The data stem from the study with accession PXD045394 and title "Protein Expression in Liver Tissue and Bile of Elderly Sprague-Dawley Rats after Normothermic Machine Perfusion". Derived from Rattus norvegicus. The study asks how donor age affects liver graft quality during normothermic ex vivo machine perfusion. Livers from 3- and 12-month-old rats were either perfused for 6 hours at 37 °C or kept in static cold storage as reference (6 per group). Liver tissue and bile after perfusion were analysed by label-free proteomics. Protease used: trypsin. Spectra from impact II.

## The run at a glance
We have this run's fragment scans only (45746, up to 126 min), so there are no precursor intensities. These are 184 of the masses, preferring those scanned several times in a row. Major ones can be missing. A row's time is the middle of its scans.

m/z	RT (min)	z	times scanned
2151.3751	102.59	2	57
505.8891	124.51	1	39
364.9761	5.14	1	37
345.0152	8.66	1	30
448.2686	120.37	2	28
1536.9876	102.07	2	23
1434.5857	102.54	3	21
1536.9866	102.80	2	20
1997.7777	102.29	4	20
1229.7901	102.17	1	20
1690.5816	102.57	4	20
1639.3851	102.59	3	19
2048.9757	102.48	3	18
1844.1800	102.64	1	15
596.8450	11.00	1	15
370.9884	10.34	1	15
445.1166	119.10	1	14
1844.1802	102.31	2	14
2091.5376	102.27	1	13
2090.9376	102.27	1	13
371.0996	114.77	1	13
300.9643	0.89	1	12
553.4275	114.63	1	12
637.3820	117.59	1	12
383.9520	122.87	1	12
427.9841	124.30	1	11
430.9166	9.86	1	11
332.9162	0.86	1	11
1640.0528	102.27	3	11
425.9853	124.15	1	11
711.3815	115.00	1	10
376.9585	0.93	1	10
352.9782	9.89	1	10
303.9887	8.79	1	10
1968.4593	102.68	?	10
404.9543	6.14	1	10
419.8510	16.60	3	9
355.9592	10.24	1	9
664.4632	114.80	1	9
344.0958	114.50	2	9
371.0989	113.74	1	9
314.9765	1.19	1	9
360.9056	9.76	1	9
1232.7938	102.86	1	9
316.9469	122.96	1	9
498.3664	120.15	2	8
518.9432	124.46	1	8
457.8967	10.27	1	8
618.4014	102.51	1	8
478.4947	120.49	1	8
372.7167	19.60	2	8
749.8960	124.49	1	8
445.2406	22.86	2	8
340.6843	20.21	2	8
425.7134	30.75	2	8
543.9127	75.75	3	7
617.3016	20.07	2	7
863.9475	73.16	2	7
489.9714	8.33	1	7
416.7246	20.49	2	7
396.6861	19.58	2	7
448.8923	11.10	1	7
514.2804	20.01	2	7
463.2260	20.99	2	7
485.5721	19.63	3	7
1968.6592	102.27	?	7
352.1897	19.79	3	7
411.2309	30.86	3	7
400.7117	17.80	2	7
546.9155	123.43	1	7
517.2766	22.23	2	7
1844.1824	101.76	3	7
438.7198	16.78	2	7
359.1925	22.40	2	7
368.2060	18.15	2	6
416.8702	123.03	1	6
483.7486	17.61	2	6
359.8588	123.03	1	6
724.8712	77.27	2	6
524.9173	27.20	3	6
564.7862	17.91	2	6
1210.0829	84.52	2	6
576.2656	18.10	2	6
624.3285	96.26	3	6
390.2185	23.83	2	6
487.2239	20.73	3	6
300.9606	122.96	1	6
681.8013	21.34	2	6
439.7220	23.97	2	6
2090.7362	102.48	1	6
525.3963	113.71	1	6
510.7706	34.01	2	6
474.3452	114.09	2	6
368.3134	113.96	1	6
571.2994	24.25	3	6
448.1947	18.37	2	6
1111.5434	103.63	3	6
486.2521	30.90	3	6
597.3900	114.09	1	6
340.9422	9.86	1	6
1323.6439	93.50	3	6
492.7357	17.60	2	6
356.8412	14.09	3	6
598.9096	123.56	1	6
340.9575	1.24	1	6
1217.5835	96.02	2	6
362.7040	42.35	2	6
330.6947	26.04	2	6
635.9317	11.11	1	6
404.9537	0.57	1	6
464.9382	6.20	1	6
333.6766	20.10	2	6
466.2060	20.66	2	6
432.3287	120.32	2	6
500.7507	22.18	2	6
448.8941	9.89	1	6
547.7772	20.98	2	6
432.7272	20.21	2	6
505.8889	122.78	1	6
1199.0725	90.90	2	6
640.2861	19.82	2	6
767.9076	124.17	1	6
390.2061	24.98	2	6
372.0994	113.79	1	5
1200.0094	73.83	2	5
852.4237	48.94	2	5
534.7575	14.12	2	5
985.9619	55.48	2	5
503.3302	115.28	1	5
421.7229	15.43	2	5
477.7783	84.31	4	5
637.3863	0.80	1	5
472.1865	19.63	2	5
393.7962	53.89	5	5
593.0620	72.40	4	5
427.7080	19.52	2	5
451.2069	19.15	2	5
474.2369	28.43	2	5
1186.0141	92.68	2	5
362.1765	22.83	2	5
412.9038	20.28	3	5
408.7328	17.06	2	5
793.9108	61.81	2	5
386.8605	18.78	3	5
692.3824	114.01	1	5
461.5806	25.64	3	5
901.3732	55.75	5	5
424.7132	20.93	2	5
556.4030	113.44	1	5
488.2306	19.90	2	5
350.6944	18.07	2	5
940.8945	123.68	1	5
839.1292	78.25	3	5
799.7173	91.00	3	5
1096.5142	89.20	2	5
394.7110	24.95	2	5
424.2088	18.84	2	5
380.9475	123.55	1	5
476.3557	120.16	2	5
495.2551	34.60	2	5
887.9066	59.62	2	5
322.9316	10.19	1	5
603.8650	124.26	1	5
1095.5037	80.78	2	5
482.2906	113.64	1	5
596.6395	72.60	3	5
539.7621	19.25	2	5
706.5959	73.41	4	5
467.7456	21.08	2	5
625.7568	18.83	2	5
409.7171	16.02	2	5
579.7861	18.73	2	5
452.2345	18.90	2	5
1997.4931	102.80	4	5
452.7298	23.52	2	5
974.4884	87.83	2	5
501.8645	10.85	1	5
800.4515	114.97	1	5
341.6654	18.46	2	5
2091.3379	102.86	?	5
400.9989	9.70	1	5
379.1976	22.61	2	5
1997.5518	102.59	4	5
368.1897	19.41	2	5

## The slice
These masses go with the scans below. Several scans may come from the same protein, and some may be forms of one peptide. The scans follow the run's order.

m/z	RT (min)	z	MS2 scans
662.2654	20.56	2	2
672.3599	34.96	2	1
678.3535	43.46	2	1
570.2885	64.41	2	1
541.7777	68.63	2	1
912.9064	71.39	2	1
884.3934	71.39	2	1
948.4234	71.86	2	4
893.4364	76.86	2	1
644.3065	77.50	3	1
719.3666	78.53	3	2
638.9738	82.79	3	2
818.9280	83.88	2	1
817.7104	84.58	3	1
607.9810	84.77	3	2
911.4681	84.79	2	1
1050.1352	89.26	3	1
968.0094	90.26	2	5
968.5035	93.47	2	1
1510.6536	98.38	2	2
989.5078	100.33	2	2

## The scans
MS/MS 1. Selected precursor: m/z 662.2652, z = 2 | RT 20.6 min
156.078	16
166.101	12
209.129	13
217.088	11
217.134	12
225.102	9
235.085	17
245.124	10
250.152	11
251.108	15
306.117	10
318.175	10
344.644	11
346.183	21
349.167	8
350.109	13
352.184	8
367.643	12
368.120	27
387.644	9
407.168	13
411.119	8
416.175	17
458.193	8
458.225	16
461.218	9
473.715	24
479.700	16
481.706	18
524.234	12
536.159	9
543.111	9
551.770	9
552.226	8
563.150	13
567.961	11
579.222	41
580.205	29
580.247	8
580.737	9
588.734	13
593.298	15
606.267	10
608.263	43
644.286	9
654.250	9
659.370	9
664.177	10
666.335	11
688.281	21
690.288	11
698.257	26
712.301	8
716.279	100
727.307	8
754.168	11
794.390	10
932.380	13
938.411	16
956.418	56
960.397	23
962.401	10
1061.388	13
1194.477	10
Sequence: DDHPNHPFTDE (confidence 99%)
Protein: 3-alpha-hydroxysteroid dehydrogenase (Akr1c9, P23457)
Ions assigned:
  350.109 b3-H2O
  368.120 b3
  407.168 b7++
  579.222 b5
  588.734 b10++
  608.263 y5
  688.281 a6
  698.257 b6-H2O
  716.279 b6
  727.307 y6-H2O
  938.411 y8-H2O
  956.418 y8
  960.397 b8

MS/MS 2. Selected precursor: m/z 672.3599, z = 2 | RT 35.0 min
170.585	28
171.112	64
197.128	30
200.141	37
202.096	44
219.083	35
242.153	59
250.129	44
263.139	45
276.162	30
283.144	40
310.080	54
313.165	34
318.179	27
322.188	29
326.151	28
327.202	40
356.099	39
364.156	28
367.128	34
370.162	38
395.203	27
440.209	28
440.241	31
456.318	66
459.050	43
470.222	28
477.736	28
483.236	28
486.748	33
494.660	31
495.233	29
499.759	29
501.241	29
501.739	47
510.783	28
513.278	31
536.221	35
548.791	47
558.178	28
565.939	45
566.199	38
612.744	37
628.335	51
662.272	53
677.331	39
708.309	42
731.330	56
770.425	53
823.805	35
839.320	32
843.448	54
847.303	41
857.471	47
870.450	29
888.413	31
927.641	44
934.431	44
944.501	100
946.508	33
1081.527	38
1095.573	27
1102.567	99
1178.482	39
Sequence: AAVSASSAQDPVLK (confidence 90%)
Protein: Distal membrane arm assembly component 1 (Dmac1, A0ABK0L7U9)
Ions assigned:
  242.153 b3
  456.318 y4
  499.759 y10-NH3++
  628.335 y13-NH3++
  857.471 y8
  888.413 b10
  944.501 y9
  1102.567 y11

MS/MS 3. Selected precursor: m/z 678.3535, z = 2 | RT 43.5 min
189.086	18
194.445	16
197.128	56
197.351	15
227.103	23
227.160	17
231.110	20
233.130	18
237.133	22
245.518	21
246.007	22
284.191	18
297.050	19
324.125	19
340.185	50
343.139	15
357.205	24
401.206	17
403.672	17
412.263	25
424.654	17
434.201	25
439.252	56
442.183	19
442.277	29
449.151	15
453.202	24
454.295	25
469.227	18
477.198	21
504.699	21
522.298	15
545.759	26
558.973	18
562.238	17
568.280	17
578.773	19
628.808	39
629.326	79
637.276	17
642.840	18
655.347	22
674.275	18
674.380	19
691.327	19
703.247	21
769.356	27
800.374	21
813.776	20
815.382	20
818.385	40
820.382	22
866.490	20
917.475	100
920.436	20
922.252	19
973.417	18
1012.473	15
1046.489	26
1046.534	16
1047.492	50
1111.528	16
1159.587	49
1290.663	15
Sequence: VPLEVQEADEVK (confidence 90%)
Protein: Valine--tRNA ligase (Vars1, Q04462)
Ions assigned:
  197.128 b2
  340.185 internal-PLE
  439.252 b4
  800.374 y7-H2O
  818.385 y7
  917.475 y8
  1046.489 y9
  1159.587 y10

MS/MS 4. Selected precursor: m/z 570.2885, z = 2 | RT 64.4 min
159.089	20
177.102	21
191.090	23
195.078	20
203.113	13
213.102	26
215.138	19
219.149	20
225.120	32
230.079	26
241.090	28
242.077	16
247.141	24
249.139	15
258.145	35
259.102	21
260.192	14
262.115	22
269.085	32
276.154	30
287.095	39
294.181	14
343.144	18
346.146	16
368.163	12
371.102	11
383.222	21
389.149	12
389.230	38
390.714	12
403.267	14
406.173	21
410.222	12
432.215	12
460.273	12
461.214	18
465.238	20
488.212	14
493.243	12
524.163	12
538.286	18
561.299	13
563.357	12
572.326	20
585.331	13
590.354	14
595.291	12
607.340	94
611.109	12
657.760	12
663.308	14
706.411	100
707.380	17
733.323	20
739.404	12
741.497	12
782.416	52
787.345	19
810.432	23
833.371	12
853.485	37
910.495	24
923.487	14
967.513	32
Sequence: GDGGFVFALEK (confidence 99%)
Protein: Betaine--homocysteine S-methyltransferase 1 (Bhmt, O09171)
Ions assigned:
  230.079 b3
  258.145 y2-H2O
  259.102 a4
  262.115 internal-GGF
  269.085 b4-H2O
  276.154 y2
  287.095 b4
  389.230 y3
  460.273 y4
  607.340 y5
  706.411 y6
  733.323 b8-H2O
  853.485 y7
  910.495 y8
  967.513 y9

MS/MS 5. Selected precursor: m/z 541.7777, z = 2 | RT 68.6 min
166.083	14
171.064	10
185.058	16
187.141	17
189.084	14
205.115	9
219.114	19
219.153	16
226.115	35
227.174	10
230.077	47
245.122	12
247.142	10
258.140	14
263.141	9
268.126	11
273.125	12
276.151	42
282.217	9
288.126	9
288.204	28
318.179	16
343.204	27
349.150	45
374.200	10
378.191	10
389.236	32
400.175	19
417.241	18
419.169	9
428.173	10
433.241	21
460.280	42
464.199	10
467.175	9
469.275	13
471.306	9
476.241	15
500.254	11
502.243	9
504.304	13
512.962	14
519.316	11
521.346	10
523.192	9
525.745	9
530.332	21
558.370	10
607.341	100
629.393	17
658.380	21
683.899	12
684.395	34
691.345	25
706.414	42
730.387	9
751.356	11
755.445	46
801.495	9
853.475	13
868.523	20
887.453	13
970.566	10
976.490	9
Against scan 4, the neutral mass is about 57.02 Da lighter. Recurring here: scan 4's y2, y3, y4, y5, y6 and y7. Shifted by that mass: that scan's b4 to 230.077 (b3 here).
Sequence: DGGFVFALEK (confidence 99%)
Protein: Betaine--homocysteine S-methyltransferase 1 (Bhmt, O09171)
Ions assigned:
  230.077 b3
  258.140 y2-H2O
  276.151 y2
  318.179 internal-VFA
  389.236 y3
  460.280 y4
  607.341 y5
  706.414 y6
  853.475 y7

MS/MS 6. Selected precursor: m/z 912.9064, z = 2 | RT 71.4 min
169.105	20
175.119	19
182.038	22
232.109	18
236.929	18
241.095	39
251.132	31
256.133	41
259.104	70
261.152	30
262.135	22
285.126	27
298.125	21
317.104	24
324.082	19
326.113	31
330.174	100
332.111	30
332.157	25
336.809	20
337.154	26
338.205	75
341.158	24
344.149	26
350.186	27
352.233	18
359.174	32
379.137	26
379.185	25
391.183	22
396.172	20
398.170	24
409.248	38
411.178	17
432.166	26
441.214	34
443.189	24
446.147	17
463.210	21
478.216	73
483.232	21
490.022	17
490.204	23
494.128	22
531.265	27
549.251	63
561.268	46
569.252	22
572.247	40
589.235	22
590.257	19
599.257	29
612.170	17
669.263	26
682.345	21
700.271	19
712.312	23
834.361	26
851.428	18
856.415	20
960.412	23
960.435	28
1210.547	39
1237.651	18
Sequence: GSNVMQTFTFYASEDK (confidence 85%) or other (confidence 15%)
Protein: Betaine--homocysteine S-methyltransferase 1 (Bhmt, O09171)
Ions assigned:
  241.095 b3-H2O
  259.104 b3
  262.135 y2
  391.183 y3
  478.216 y4
  549.251 y5
  599.257 b6-H2O
  712.312 y6
  960.435 y8

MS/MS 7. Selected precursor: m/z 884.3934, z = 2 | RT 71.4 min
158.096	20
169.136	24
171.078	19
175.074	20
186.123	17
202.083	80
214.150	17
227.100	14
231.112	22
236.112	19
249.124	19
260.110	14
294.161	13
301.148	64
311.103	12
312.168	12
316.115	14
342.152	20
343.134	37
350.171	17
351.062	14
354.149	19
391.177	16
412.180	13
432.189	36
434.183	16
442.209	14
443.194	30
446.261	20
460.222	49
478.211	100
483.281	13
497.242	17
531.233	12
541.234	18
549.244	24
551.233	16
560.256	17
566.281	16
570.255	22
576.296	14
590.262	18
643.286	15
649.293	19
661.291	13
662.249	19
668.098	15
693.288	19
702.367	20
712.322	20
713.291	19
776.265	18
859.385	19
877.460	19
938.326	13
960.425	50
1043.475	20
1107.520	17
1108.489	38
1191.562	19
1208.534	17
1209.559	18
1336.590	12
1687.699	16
Relative to scan 6, this peptide measures about 57.03 Da lighter. Shared peaks include scan 6's y3, y4, y5, y6 and y8. Shifted by that mass: that scan's b3 to 202.083 (b2 here).
Sequence: SNVMQTFTFYASEDK (confidence 99%)
Protein: Betaine--homocysteine S-methyltransferase 1 (Bhmt, O09171)
Ions assigned:
  202.083 b2
  301.148 b3
  350.171 internal-TFT
  391.177 y3
  432.189 b4
  460.222 internal-VMQT
  478.211 y4
  531.233 y5-H2O
  549.244 y5
  560.256 b5
  643.286 b6-H2O
  661.291 b6
  712.322 y6
  859.385 y7
  960.425 y8
  1107.520 y9
  1208.534 y10
  1336.590 y11

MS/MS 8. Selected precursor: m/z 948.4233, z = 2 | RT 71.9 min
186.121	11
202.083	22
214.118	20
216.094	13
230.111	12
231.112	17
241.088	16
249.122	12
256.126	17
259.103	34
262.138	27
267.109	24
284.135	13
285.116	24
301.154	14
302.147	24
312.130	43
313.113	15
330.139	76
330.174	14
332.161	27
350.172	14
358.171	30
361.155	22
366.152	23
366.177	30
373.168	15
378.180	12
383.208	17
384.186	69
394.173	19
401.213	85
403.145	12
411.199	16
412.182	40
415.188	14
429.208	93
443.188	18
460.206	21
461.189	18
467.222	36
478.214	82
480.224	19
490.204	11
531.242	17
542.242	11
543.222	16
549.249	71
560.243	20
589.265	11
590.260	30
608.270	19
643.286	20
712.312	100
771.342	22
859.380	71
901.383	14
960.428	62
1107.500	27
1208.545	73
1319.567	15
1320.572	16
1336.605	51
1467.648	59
Relative to scan 6, the neutral mass is about 71.03 Da heavier. Shared peaks include that scan's y2, y4, y5, y6 and y8. Shifted by that mass: scan 6's b3 to 330.139 (b4 here).
Sequence: AGSNVMQTFTFYASEDK (confidence 99%)
Protein: Betaine--homocysteine S-methyltransferase 1 (Bhmt, O09171)
Ions assigned:
  202.083 internal-SN
  214.118 internal-NV
  216.094 b3
  230.111 internal-QT
  231.112 internal-TF-H2O
  249.122 internal-TF
  259.103 internal-GSN
  262.138 y2
  302.147 a4
  312.130 b4-H2O
  313.113 b4-NH3
  330.139 b4
  332.161 internal-TFT-H2O
  350.172 internal-TFT
  358.171 internal-GSNV
  361.155 internal-MQT
  373.168 y3-H2O
  401.213 a5
  403.145 internal-ASED
  411.199 b5-H2O
  412.182 b5-NH3
  429.208 b5
  460.206 y4-H2O
  461.189 y4-NH3
  478.214 y4
  531.242 y5-H2O
  542.242 b6-H2O
  543.222 b6-NH3
  549.249 y5
  560.243 b6
  712.312 y6
  771.342 b8-H2O
  859.380 y7
  960.428 y8
  1107.500 y9
  1208.545 y10
  1319.567 y11-NH3
  1320.572 y11-NH3 isotope
  1336.605 y11
  1467.648 y12

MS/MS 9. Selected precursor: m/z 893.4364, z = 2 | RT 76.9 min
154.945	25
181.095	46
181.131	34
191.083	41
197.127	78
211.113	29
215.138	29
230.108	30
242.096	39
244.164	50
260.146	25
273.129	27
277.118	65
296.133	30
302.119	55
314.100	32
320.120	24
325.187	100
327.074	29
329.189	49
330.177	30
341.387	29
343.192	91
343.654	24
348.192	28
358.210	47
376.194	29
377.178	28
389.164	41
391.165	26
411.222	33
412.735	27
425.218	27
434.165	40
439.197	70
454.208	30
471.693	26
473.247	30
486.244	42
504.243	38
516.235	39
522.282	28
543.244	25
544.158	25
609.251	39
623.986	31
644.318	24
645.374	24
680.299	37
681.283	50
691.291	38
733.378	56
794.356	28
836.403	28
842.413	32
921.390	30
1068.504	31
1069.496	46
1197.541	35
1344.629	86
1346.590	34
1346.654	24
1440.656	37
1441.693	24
Sequence: LTQVFEFQLASEDMK (confidence 99%)
Protein: 3-alpha-hydroxysteroid dehydrogenase (Akr1c9, P23457)
Ions assigned:
  197.127 b2-H2O
  215.138 b2
  325.187 b3-H2O
  343.192 b3
  504.243 internal-QVFE
  609.251 y5
  680.299 y6
  1068.504 y9
  1197.541 y10
  1344.629 y11

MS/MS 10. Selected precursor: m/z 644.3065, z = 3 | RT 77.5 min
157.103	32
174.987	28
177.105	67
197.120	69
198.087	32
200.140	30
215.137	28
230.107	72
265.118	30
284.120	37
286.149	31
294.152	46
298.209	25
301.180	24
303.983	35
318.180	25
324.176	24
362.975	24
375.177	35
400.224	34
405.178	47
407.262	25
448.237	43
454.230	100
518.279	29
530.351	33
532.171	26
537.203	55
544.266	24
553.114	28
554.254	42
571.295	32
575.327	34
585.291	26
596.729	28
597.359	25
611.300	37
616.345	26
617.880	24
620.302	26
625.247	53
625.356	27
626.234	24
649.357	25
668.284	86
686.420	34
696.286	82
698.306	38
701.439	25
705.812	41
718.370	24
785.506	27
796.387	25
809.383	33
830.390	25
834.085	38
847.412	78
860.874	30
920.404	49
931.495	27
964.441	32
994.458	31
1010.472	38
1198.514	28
Sequence: ELTQVFEFQLASEDM[Oxidation]K (confidence 90%)
Protein: 3-alpha-hydroxysteroid dehydrogenase (Akr1c9, P23457)
Ions assigned:
  215.137 a2
  294.152 y2
  405.178 internal-EFQ
  454.230 b4-H2O
  625.247 y5
  696.286 y6
  718.370 b6
  809.383 y7
  830.390 b7-NH3
  847.412 b7
  920.404 y8-NH3

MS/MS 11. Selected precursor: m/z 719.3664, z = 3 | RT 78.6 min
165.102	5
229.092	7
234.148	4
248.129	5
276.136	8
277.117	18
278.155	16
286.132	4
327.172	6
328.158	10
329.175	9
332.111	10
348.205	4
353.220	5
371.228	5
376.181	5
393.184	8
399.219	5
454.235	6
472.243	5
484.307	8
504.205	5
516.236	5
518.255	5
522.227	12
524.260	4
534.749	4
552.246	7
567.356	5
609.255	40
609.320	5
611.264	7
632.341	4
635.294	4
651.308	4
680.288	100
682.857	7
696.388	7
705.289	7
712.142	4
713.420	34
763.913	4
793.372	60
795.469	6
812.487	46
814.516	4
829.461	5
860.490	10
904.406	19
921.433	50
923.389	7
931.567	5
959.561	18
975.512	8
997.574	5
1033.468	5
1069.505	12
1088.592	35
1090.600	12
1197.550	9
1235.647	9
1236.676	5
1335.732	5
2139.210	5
Relative to scan 9, the neutral mass is about 370.22 Da heavier. Shared peaks include scan 9's y5, y6 and y10. Moved by the same mass: scan 9's b3 to 713.420 (b6 here).
Sequence: IKELTQVFEFQLASEDMK (confidence 99%)
Protein: 3-alpha-hydroxysteroid dehydrogenase (Akr1c9, P23457)
Ions assigned:
  234.148 b4-NH3++
  276.136 internal-FQ
  277.117 internal-FE
  278.155 y2
  332.111 internal-SED
  348.205 b6-H2O++
  353.220 b3-H2O
  371.228 b3
  393.184 y3
  472.243 internal-ELTQ
  484.307 b4
  504.205 y4-H2O
  522.227 y4
  534.749 y9++
  552.246 internal-FEFQ
  567.356 b5-H2O
  609.255 y5
  609.320 b10-H2O++
  680.288 y6
  696.388 b6-NH3
  713.420 b6
  793.372 y7
  795.469 b7-NH3
  812.487 b7
  904.406 y8-NH3
  921.433 y8
  959.561 b8
  1088.592 b9
  1197.550 y10
  1235.647 b10

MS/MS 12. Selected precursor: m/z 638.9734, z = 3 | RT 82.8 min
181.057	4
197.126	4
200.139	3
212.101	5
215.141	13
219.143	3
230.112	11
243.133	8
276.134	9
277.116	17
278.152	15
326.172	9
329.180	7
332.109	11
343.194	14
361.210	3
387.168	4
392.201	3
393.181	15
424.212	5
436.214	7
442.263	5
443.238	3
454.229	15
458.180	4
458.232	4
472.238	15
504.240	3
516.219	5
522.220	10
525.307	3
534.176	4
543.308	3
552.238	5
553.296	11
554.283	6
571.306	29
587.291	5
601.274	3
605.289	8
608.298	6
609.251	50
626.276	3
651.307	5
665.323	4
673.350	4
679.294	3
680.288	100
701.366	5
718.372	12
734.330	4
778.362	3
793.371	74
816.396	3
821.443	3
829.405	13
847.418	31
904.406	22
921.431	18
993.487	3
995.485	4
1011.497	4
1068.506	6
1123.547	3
Against scan 10, this peptide measures about 16.00 Da lighter. Shared peaks include scan 10's b6 and b7. Shifted by that mass: that scan's y2 to 278.152, y5 to 609.251, y6 to 680.288, y7 to 793.371.
Sequence: ELTQVFEFQLASEDMK (confidence 99%)
Protein: 3-alpha-hydroxysteroid dehydrogenase (Akr1c9, P23457)
Ions assigned:
  212.101 internal-TQ-H2O
  215.141 a2
  230.112 internal-TQ
  243.133 b2
  276.134 internal-FQ
  277.116 internal-FE
  278.152 y2
  326.172 b3-H2O
  329.180 internal-TQV
  332.109 internal-SED
  343.194 internal-LTQ
  393.181 y3
  442.263 internal-LTQV
  454.229 b4-H2O
  472.238 b4
  504.240 internal-QVFE
  522.220 y4
  543.308 a5
  553.296 b5-H2O
  554.283 b5-NH3
  571.306 b5
  609.251 y5
  680.288 y6
  718.372 b6
  793.371 y7
  829.405 b7-H2O
  847.418 b7
  904.406 y8-NH3
  921.431 y8
  1068.506 y9

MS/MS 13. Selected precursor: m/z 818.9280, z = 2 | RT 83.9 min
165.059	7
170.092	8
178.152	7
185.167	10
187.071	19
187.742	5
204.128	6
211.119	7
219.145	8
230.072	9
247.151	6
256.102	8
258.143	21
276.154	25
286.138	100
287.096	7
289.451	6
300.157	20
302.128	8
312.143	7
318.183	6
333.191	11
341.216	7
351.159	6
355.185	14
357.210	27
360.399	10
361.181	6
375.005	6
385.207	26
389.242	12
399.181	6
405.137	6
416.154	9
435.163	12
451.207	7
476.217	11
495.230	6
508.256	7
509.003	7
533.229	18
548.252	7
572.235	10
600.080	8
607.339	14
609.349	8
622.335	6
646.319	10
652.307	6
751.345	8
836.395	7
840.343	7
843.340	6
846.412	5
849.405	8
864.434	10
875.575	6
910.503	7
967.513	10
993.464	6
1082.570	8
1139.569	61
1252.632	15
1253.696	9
Against scan 4, this peptide measures about 497.28 Da heavier. Recurring here: that scan's y2, y5, y8 and y9.
Sequence: GEVVIGDGGFVFALEK (confidence 99%)
Protein: Betaine--homocysteine S-methyltransferase 1 (Bhmt, O09171)
Ions assigned:
  187.071 b2
  258.143 a3
  276.154 y2
  286.138 b3
  287.096 internal-GDGG
  357.210 a4
  385.207 b4
  389.242 y3
  607.339 y5
  910.503 y8
  967.513 y9
  1082.570 y10
  1139.569 y11
  1252.632 y12

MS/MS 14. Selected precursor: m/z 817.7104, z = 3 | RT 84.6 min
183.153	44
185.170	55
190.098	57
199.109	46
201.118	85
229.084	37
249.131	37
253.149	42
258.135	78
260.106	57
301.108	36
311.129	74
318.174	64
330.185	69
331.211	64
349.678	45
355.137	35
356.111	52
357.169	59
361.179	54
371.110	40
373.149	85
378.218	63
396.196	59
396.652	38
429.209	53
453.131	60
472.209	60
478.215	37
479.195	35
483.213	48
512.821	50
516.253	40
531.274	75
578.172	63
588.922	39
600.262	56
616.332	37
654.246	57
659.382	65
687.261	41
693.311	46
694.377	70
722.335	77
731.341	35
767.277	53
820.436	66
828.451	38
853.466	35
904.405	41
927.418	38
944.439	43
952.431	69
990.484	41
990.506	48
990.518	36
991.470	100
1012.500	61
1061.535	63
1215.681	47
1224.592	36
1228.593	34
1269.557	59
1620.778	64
Sequence: [Carbamyl]-AGSNVMQTFTFYASEDKLENR (confidence 40%) or other (confidence 60%)
Protein: Betaine--homocysteine S-methyltransferase 1 (Bhmt, O09171), if the peptide is right
Ions assigned:
  355.137 b4-H2O
  373.149 b4
  472.209 b5
  531.274 y9++
  659.382 y5
  952.431 b17-NH3++
  990.484 y8
  1061.535 y9
  1224.592 y10

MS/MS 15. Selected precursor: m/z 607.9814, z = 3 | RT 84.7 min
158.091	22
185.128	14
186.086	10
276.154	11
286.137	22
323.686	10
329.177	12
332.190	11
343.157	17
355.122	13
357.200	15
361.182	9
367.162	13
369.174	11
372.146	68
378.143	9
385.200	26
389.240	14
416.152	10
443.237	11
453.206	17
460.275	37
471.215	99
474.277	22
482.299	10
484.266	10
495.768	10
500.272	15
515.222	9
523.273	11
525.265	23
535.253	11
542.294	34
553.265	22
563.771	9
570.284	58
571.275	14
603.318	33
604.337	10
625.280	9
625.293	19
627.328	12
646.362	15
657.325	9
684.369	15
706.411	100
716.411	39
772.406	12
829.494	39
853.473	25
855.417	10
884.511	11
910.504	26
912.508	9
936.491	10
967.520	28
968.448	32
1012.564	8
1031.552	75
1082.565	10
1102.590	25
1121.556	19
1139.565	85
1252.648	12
Compared with scan 13, the neutral mass is about 185.08 Da heavier. Shared peaks include scan 13's y2, y3, y8, y9, y11 and y12. Moved by the same mass: scan 13's b2 to 372.146 (b4 here), b3 to 471.215 (b5 here), b4 to 570.284 (b6 here).
Sequence: NAGEVVIGDGGFVFALEK (confidence 99%)
Protein: Betaine--homocysteine S-methyltransferase 1 (Bhmt, O09171)
Ions assigned:
  158.091 a2
  185.128 internal-AL
  186.086 b2
  276.154 y2
  286.137 internal-GEV
  343.157 internal-IGDG
  355.122 b4-NH3
  361.182 internal-GGFV
  372.146 b4
  389.240 y3
  453.206 b5-H2O
  460.275 y4
  471.215 b5
  484.266 y9++
  542.294 a6
  553.265 b6-NH3
  570.284 b6
  706.411 y6
  853.473 y7
  855.417 b9
  910.504 y8
  967.520 y9
  1121.556 y11-H2O
  1139.565 y11
  1252.648 y12

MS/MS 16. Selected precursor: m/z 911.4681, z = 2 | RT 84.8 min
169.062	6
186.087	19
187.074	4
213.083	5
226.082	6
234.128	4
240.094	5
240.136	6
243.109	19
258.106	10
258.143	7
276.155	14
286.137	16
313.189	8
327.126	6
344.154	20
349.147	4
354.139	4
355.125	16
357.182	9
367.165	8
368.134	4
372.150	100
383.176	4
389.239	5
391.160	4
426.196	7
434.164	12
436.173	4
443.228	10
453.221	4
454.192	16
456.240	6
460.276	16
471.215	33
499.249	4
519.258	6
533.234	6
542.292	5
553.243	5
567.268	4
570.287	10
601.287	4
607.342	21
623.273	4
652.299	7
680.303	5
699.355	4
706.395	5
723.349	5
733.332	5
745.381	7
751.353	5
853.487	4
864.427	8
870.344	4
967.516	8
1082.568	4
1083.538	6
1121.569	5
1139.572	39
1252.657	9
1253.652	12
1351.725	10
The same neutral mass as scan 15, in a different charge state and at about the same time. The peaks in common include scan 15's b6, y2, y3, y4, y7, y9, y11 and y12.
Sequence: NAGEVVIGDGGFVFALEK (confidence 99%)
Protein: Betaine--homocysteine S-methyltransferase 1 (Bhmt, O09171)
Ions assigned:
  169.062 b2-NH3
  186.087 b2
  226.082 b3-NH3
  243.109 b3
  258.106 internal-AGE
  258.143 y2-H2O
  276.155 y2
  286.137 internal-GEV
  344.154 a4
  354.139 b4-H2O
  355.125 b4-NH3
  372.150 b4
  389.239 y3
  454.192 b5-NH3
  460.276 y4
  471.215 b5
  542.292 a6
  570.287 b6
  607.342 y5
  853.487 y7
  967.516 y9
  1121.569 y11-H2O
  1139.572 y11
  1252.657 y12
  1253.652 y12 isotope
  1351.725 y13

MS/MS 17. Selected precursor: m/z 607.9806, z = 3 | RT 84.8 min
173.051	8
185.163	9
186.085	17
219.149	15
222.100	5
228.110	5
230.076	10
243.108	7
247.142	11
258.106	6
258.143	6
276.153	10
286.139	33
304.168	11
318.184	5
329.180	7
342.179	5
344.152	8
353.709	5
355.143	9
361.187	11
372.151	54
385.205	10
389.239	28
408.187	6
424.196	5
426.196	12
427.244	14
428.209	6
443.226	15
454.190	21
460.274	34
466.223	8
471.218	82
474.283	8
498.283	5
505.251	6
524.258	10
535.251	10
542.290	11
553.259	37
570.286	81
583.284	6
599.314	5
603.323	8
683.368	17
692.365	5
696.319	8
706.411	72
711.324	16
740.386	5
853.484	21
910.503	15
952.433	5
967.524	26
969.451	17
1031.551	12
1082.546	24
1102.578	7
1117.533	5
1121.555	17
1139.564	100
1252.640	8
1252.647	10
Same neutral mass as scan 16, at another charge and at about the same time. Recurring here: that scan's b6, y2, y3, y4, y7, y9, y11 and y12.
Sequence: NAGEVVIGDGGFVFALEK (confidence 99%)
Protein: Betaine--homocysteine S-methyltransferase 1 (Bhmt, O09171)
Ions assigned:
  186.085 b2
  219.149 internal-FV-CO
  230.076 internal-GDG
  243.108 b3
  247.142 internal-FV
  258.106 internal-AGE
  258.143 y2-H2O
  276.153 y2
  286.139 internal-GEV
  344.152 a4
  353.709 y6++
  361.187 internal-GGFV
  372.151 b4
  385.205 internal-GEVV
  389.239 y3
  427.244 y7++
  443.226 a5
  454.190 b5-NH3
  460.274 y4
  471.218 b5
  542.290 a6
  553.259 b6-NH3
  570.286 b6
  683.368 b7
  706.411 y6
  740.386 b8
  853.484 y7
  910.503 y8
  952.433 b11-NH3
  967.524 y9
  969.451 b11
  1082.546 y10
  1121.555 y11-H2O
  1139.564 y11
  1252.647 y12

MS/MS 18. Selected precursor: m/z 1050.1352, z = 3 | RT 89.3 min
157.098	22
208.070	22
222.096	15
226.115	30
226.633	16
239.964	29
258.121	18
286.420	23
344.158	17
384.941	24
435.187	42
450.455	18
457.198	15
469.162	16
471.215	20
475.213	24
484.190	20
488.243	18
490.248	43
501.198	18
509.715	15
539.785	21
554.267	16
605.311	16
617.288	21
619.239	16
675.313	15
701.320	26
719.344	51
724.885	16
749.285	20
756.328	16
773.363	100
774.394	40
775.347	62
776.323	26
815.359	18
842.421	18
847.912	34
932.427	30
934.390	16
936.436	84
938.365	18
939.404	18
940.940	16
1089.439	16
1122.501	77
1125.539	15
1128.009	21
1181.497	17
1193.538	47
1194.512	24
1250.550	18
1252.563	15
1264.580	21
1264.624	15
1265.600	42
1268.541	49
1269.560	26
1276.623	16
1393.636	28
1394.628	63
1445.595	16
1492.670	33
Sequence: KDVSGTMPDSYSPQYVEAAWYPWWER (confidence 90%)
Protein: Valine--tRNA ligase (Vars1, Q04462)
Ions assigned:
  226.115 b2-H2O
  258.121 internal-AW
  435.187 internal-SYSP
  490.248 y3
  617.288 internal-PQYVE
  701.320 b7-H2O
  719.344 b7
  773.363 y5
  932.427 y14-NH3++
  934.390 b17-NH3++
  936.436 y6
  940.940 y14++
  1122.501 y7
  1181.497 b11
  1193.538 y8
  1250.550 b12-H2O
  1264.580 y9
  1268.541 b12
  1393.636 y10
  1394.628 y23-H2O++

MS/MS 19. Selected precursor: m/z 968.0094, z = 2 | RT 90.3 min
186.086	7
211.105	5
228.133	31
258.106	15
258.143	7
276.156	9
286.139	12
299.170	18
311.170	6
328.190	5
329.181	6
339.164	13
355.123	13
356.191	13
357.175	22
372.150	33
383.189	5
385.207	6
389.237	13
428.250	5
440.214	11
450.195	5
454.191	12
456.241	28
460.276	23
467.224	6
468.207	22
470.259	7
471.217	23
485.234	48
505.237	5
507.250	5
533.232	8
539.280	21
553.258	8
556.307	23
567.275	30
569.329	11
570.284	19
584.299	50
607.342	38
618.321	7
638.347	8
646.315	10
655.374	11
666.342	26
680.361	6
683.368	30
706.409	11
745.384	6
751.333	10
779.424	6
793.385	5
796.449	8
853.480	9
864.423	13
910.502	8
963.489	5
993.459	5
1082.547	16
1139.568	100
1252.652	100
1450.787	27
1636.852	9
Against scan 15, this peptide measures about 113.08 Da heavier. Shared peaks include that scan's y2, y3, y4, y6, y8, y11 and y12. Shifted by that mass: scan 15's b2 to 299.170 (b3 here), b4 to 485.234 (b5 here), b5 to 584.299 (b6 here), b6 to 683.368 (b7 here).
Sequence: LNAGEVVIGDGGFVFALEK (confidence 95%)
Protein: Betaine--homocysteine S-methyltransferase 1 (Bhmt, O09171)
Ions assigned:
  186.086 internal-NA
  211.105 b2-NH3
  228.133 b2
  258.106 internal-AGE
  258.143 y2-H2O
  276.156 y2
  286.139 internal-GEV
  299.170 b3
  339.164 b4-NH3
  356.191 b4
  357.175 internal-AGEV
  372.150 internal-NAGE
  385.207 internal-GEVV
  389.237 y3
  460.276 y4
  467.224 b5-H2O
  468.207 b5-NH3
  485.234 b5
  556.307 a6
  567.275 b6-NH3
  570.284 y11++
  584.299 b6
  607.342 y5
  618.321 y12-NH3++
  655.374 a7
  666.342 b7-NH3
  683.368 b7
  706.409 y6
  779.424 b8-NH3
  796.449 b8
  853.480 b9
  910.502 y8
  1082.547 b12
  1139.568 y11
  1252.652 y12
  1450.787 y14
  1636.852 y16

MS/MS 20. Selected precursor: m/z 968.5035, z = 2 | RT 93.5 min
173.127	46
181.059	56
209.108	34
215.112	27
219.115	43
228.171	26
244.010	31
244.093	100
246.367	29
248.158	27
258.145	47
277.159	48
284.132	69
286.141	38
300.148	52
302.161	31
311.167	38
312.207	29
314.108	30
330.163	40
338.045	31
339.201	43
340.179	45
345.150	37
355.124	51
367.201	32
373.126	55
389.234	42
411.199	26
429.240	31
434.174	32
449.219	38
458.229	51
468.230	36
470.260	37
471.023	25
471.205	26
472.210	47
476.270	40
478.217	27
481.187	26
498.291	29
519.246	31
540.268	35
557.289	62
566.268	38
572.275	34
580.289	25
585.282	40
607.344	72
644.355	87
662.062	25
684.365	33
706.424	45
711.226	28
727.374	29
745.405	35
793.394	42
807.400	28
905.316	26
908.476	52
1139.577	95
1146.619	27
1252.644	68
Relative to scan 19, the neutral mass is about 0.99 Da heavier. Shared peaks include scan 19's y3, y5, y6, y11 and y12. Shifted by that mass: that scan's b6 to 585.282, b7 to 684.365.
Sequence: LN[Deamidated]AGEVVIGDGGFVFALEK (confidence 75%) or other (confidence 25%)
Protein: Betaine--homocysteine S-methyltransferase 1 (Bhmt, O09171), if the peptide is right
Ions assigned:
  258.145 y2-H2O
  389.234 y3
  557.289 a6
  585.282 b6
  607.344 y5
  684.365 b7
  706.424 y6
  1139.577 y11
  1252.644 y12

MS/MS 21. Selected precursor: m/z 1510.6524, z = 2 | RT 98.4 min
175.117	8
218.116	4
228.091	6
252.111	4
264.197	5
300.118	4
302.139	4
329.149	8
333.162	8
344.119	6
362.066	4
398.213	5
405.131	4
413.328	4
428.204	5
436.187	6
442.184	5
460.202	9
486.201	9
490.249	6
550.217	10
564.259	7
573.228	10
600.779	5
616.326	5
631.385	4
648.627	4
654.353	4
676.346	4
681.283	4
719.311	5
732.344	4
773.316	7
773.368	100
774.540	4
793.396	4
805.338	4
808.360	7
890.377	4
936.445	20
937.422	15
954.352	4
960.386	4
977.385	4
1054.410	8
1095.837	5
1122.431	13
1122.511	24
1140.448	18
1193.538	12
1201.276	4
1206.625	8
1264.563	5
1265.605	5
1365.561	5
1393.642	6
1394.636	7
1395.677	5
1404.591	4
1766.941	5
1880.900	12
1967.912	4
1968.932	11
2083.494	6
Relative to scan 18, this peptide measures about 128.09 Da lighter. The peaks in common include scan 18's y3, y5, y6, y7, y8 and y10. Moved by the same mass: that scan's b12 to 1140.448 (b11 here).
Sequence: DVSGTMPDSYSPQYVEAAWYPWWER (confidence 99%)
Protein: Valine--tRNA ligase (Vars1, Q04462)
Ions assigned:
  175.117 y1
  300.118 internal-PDS
  302.139 b3
  460.202 b5
  490.249 y3
  550.217 internal-PDSYS
  573.228 b6-H2O
  773.368 y5
  936.445 y6
  1122.431 b11-H2O
  1122.511 y7
  1140.448 b11
  1193.538 y8
  1365.561 b13
  1393.642 y10
  1394.636 y23-H2O++
  1880.900 y14
  1967.912 y15

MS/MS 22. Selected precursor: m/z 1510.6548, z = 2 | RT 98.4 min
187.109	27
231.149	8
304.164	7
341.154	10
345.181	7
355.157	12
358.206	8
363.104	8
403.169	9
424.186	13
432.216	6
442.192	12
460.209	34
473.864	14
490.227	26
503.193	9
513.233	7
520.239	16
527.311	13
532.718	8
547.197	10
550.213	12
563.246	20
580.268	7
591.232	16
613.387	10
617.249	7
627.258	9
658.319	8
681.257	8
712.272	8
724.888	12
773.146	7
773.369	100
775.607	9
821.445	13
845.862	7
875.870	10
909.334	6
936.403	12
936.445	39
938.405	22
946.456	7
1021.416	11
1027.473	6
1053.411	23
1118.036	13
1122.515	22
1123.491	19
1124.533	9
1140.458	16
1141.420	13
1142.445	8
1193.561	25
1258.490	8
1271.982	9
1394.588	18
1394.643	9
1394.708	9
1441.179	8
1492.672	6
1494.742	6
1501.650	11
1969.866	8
Same precursor as scan 21 and at about the same time. Recurring here: that scan's b5, b11, y5, y6, y7 and y8.
Sequence: DVSGTMPDSYSPQYVEAAWYPWWER (confidence 90%)
Protein: Valine--tRNA ligase (Vars1, Q04462)
Ions assigned:
  187.109 a2
  304.164 y2
  341.154 b4-H2O
  345.181 internal-VSGT
  442.192 b5-H2O
  460.209 b5
  550.213 internal-PDSYS
  658.319 y4-H2O
  773.369 y5
  936.445 y6
  1053.411 b10
  1122.515 y7
  1140.458 b11
  1193.561 y8
  1394.588 y23-H2O++
  1492.672 y11
  1501.650 precursor-H2O++

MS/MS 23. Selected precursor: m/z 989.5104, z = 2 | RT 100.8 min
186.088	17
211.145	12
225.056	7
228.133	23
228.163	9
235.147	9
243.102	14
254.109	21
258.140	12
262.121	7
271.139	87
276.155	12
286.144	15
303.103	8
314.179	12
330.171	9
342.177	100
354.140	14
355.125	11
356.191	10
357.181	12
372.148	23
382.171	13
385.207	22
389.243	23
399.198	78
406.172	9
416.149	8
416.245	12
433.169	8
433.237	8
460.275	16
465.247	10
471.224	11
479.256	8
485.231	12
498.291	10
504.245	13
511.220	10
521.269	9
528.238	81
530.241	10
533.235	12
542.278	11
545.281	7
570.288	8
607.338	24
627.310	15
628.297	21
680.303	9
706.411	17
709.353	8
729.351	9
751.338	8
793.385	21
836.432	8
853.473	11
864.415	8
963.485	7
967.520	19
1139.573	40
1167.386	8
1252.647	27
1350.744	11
Compared with scan 19, this peptide measures about 43.00 Da heavier. The peaks in common include scan 19's y2, y3, y4, y5, y6, y11, y11++ and y12. Shifted by that mass: scan 19's b2 to 271.139, b3 to 342.177, b4 to 399.198, b5 to 528.238, b6 to 627.310.
Sequence: [Carbamyl]-LNAGEVVIGDGGFVFALEK (confidence 90%)
Protein: Betaine--homocysteine S-methyltransferase 1 (Bhmt, O09171)
Ions assigned:
  186.088 internal-NA
  254.109 b2-NH3
  271.139 b2
  276.155 y2
  314.179 a3
  342.177 b3
  372.148 internal-NAGE
  382.171 b4-NH3
  385.207 internal-GEVV
  389.243 y3
  399.198 b4
  460.275 y4
  465.247 internal-FVFA
  511.220 b5-NH3
  528.238 b5
  570.288 y11++
  607.338 y5
  627.310 b6
  706.411 y6
  709.353 b7-NH3
  853.473 y7
  967.520 y9
  1139.573 y11
  1252.647 y12

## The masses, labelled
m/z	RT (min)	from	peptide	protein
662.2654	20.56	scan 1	DDHPNHPFTDE	Akr1c9
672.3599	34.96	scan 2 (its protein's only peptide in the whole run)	AAVSASSAQDPVLK	Dmac1 (rests on one peptide)
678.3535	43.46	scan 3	VPLEVQEADEVK	Vars1
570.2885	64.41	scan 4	GDGGFVFALEK	Bhmt
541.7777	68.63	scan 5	DGGFVFALEK	Bhmt
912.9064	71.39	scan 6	GSNVMQTFTFYASEDK	Bhmt
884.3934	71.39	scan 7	SNVMQTFTFYASEDK	Bhmt
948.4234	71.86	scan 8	AGSNVMQTFTFYASEDK	Bhmt
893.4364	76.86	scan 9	LTQVFEFQLASEDMK	Akr1c9
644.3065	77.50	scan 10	ELTQVFEFQLASEDM[Oxidation]K	Akr1c9
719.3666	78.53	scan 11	IKELTQVFEFQLASEDMK	Akr1c9
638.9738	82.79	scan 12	ELTQVFEFQLASEDMK	Akr1c9
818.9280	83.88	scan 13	GEVVIGDGGFVFALEK	Bhmt
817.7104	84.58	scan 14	[Carbamyl]-AGSNVMQTFTFYASEDKLENR (only a guess)	Bhmt, if the peptide is right
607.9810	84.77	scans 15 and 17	NAGEVVIGDGGFVFALEK	Bhmt
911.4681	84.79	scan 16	NAGEVVIGDGGFVFALEK	Bhmt
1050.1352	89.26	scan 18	KDVSGTMPDSYSPQYVEAAWYPWWER	Vars1
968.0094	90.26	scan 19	LNAGEVVIGDGGFVFALEK	Bhmt
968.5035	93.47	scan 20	LN[Deamidated]AGEVVIGDGGFVFALEK (uncertain)	Bhmt, if the peptide is right
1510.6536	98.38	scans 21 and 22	DVSGTMPDSYSPQYVEAAWYPWWER	Vars1
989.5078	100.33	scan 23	[Carbamyl]-LNAGEVVIGDGGFVFALEK	Bhmt

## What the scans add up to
- Scans 1, 9, 10, 11 and 12: 4 peptides of 3-alpha-hydroxysteroid dehydrogenase (Akr1c9, P23457). These scans cover residues 277-294 and 312-322 of its 322 residues.
- Scans 3, 18, 21 and 22: 3 peptides of Valine--tRNA ligase (Vars1, Q04462). These scans cover residues 290-315 and 1231-1242 of its 1264 residues.
- Scans 4, 5, 6, 7, 8, 13, 15, 16, 17, 19 and 23: 8 peptides of Betaine--homocysteine S-methyltransferase 1 (Bhmt, O09171). These scans cover residues 17-35 and 66-82 of its 407 residues. Scans 14 and 20 may belong here too.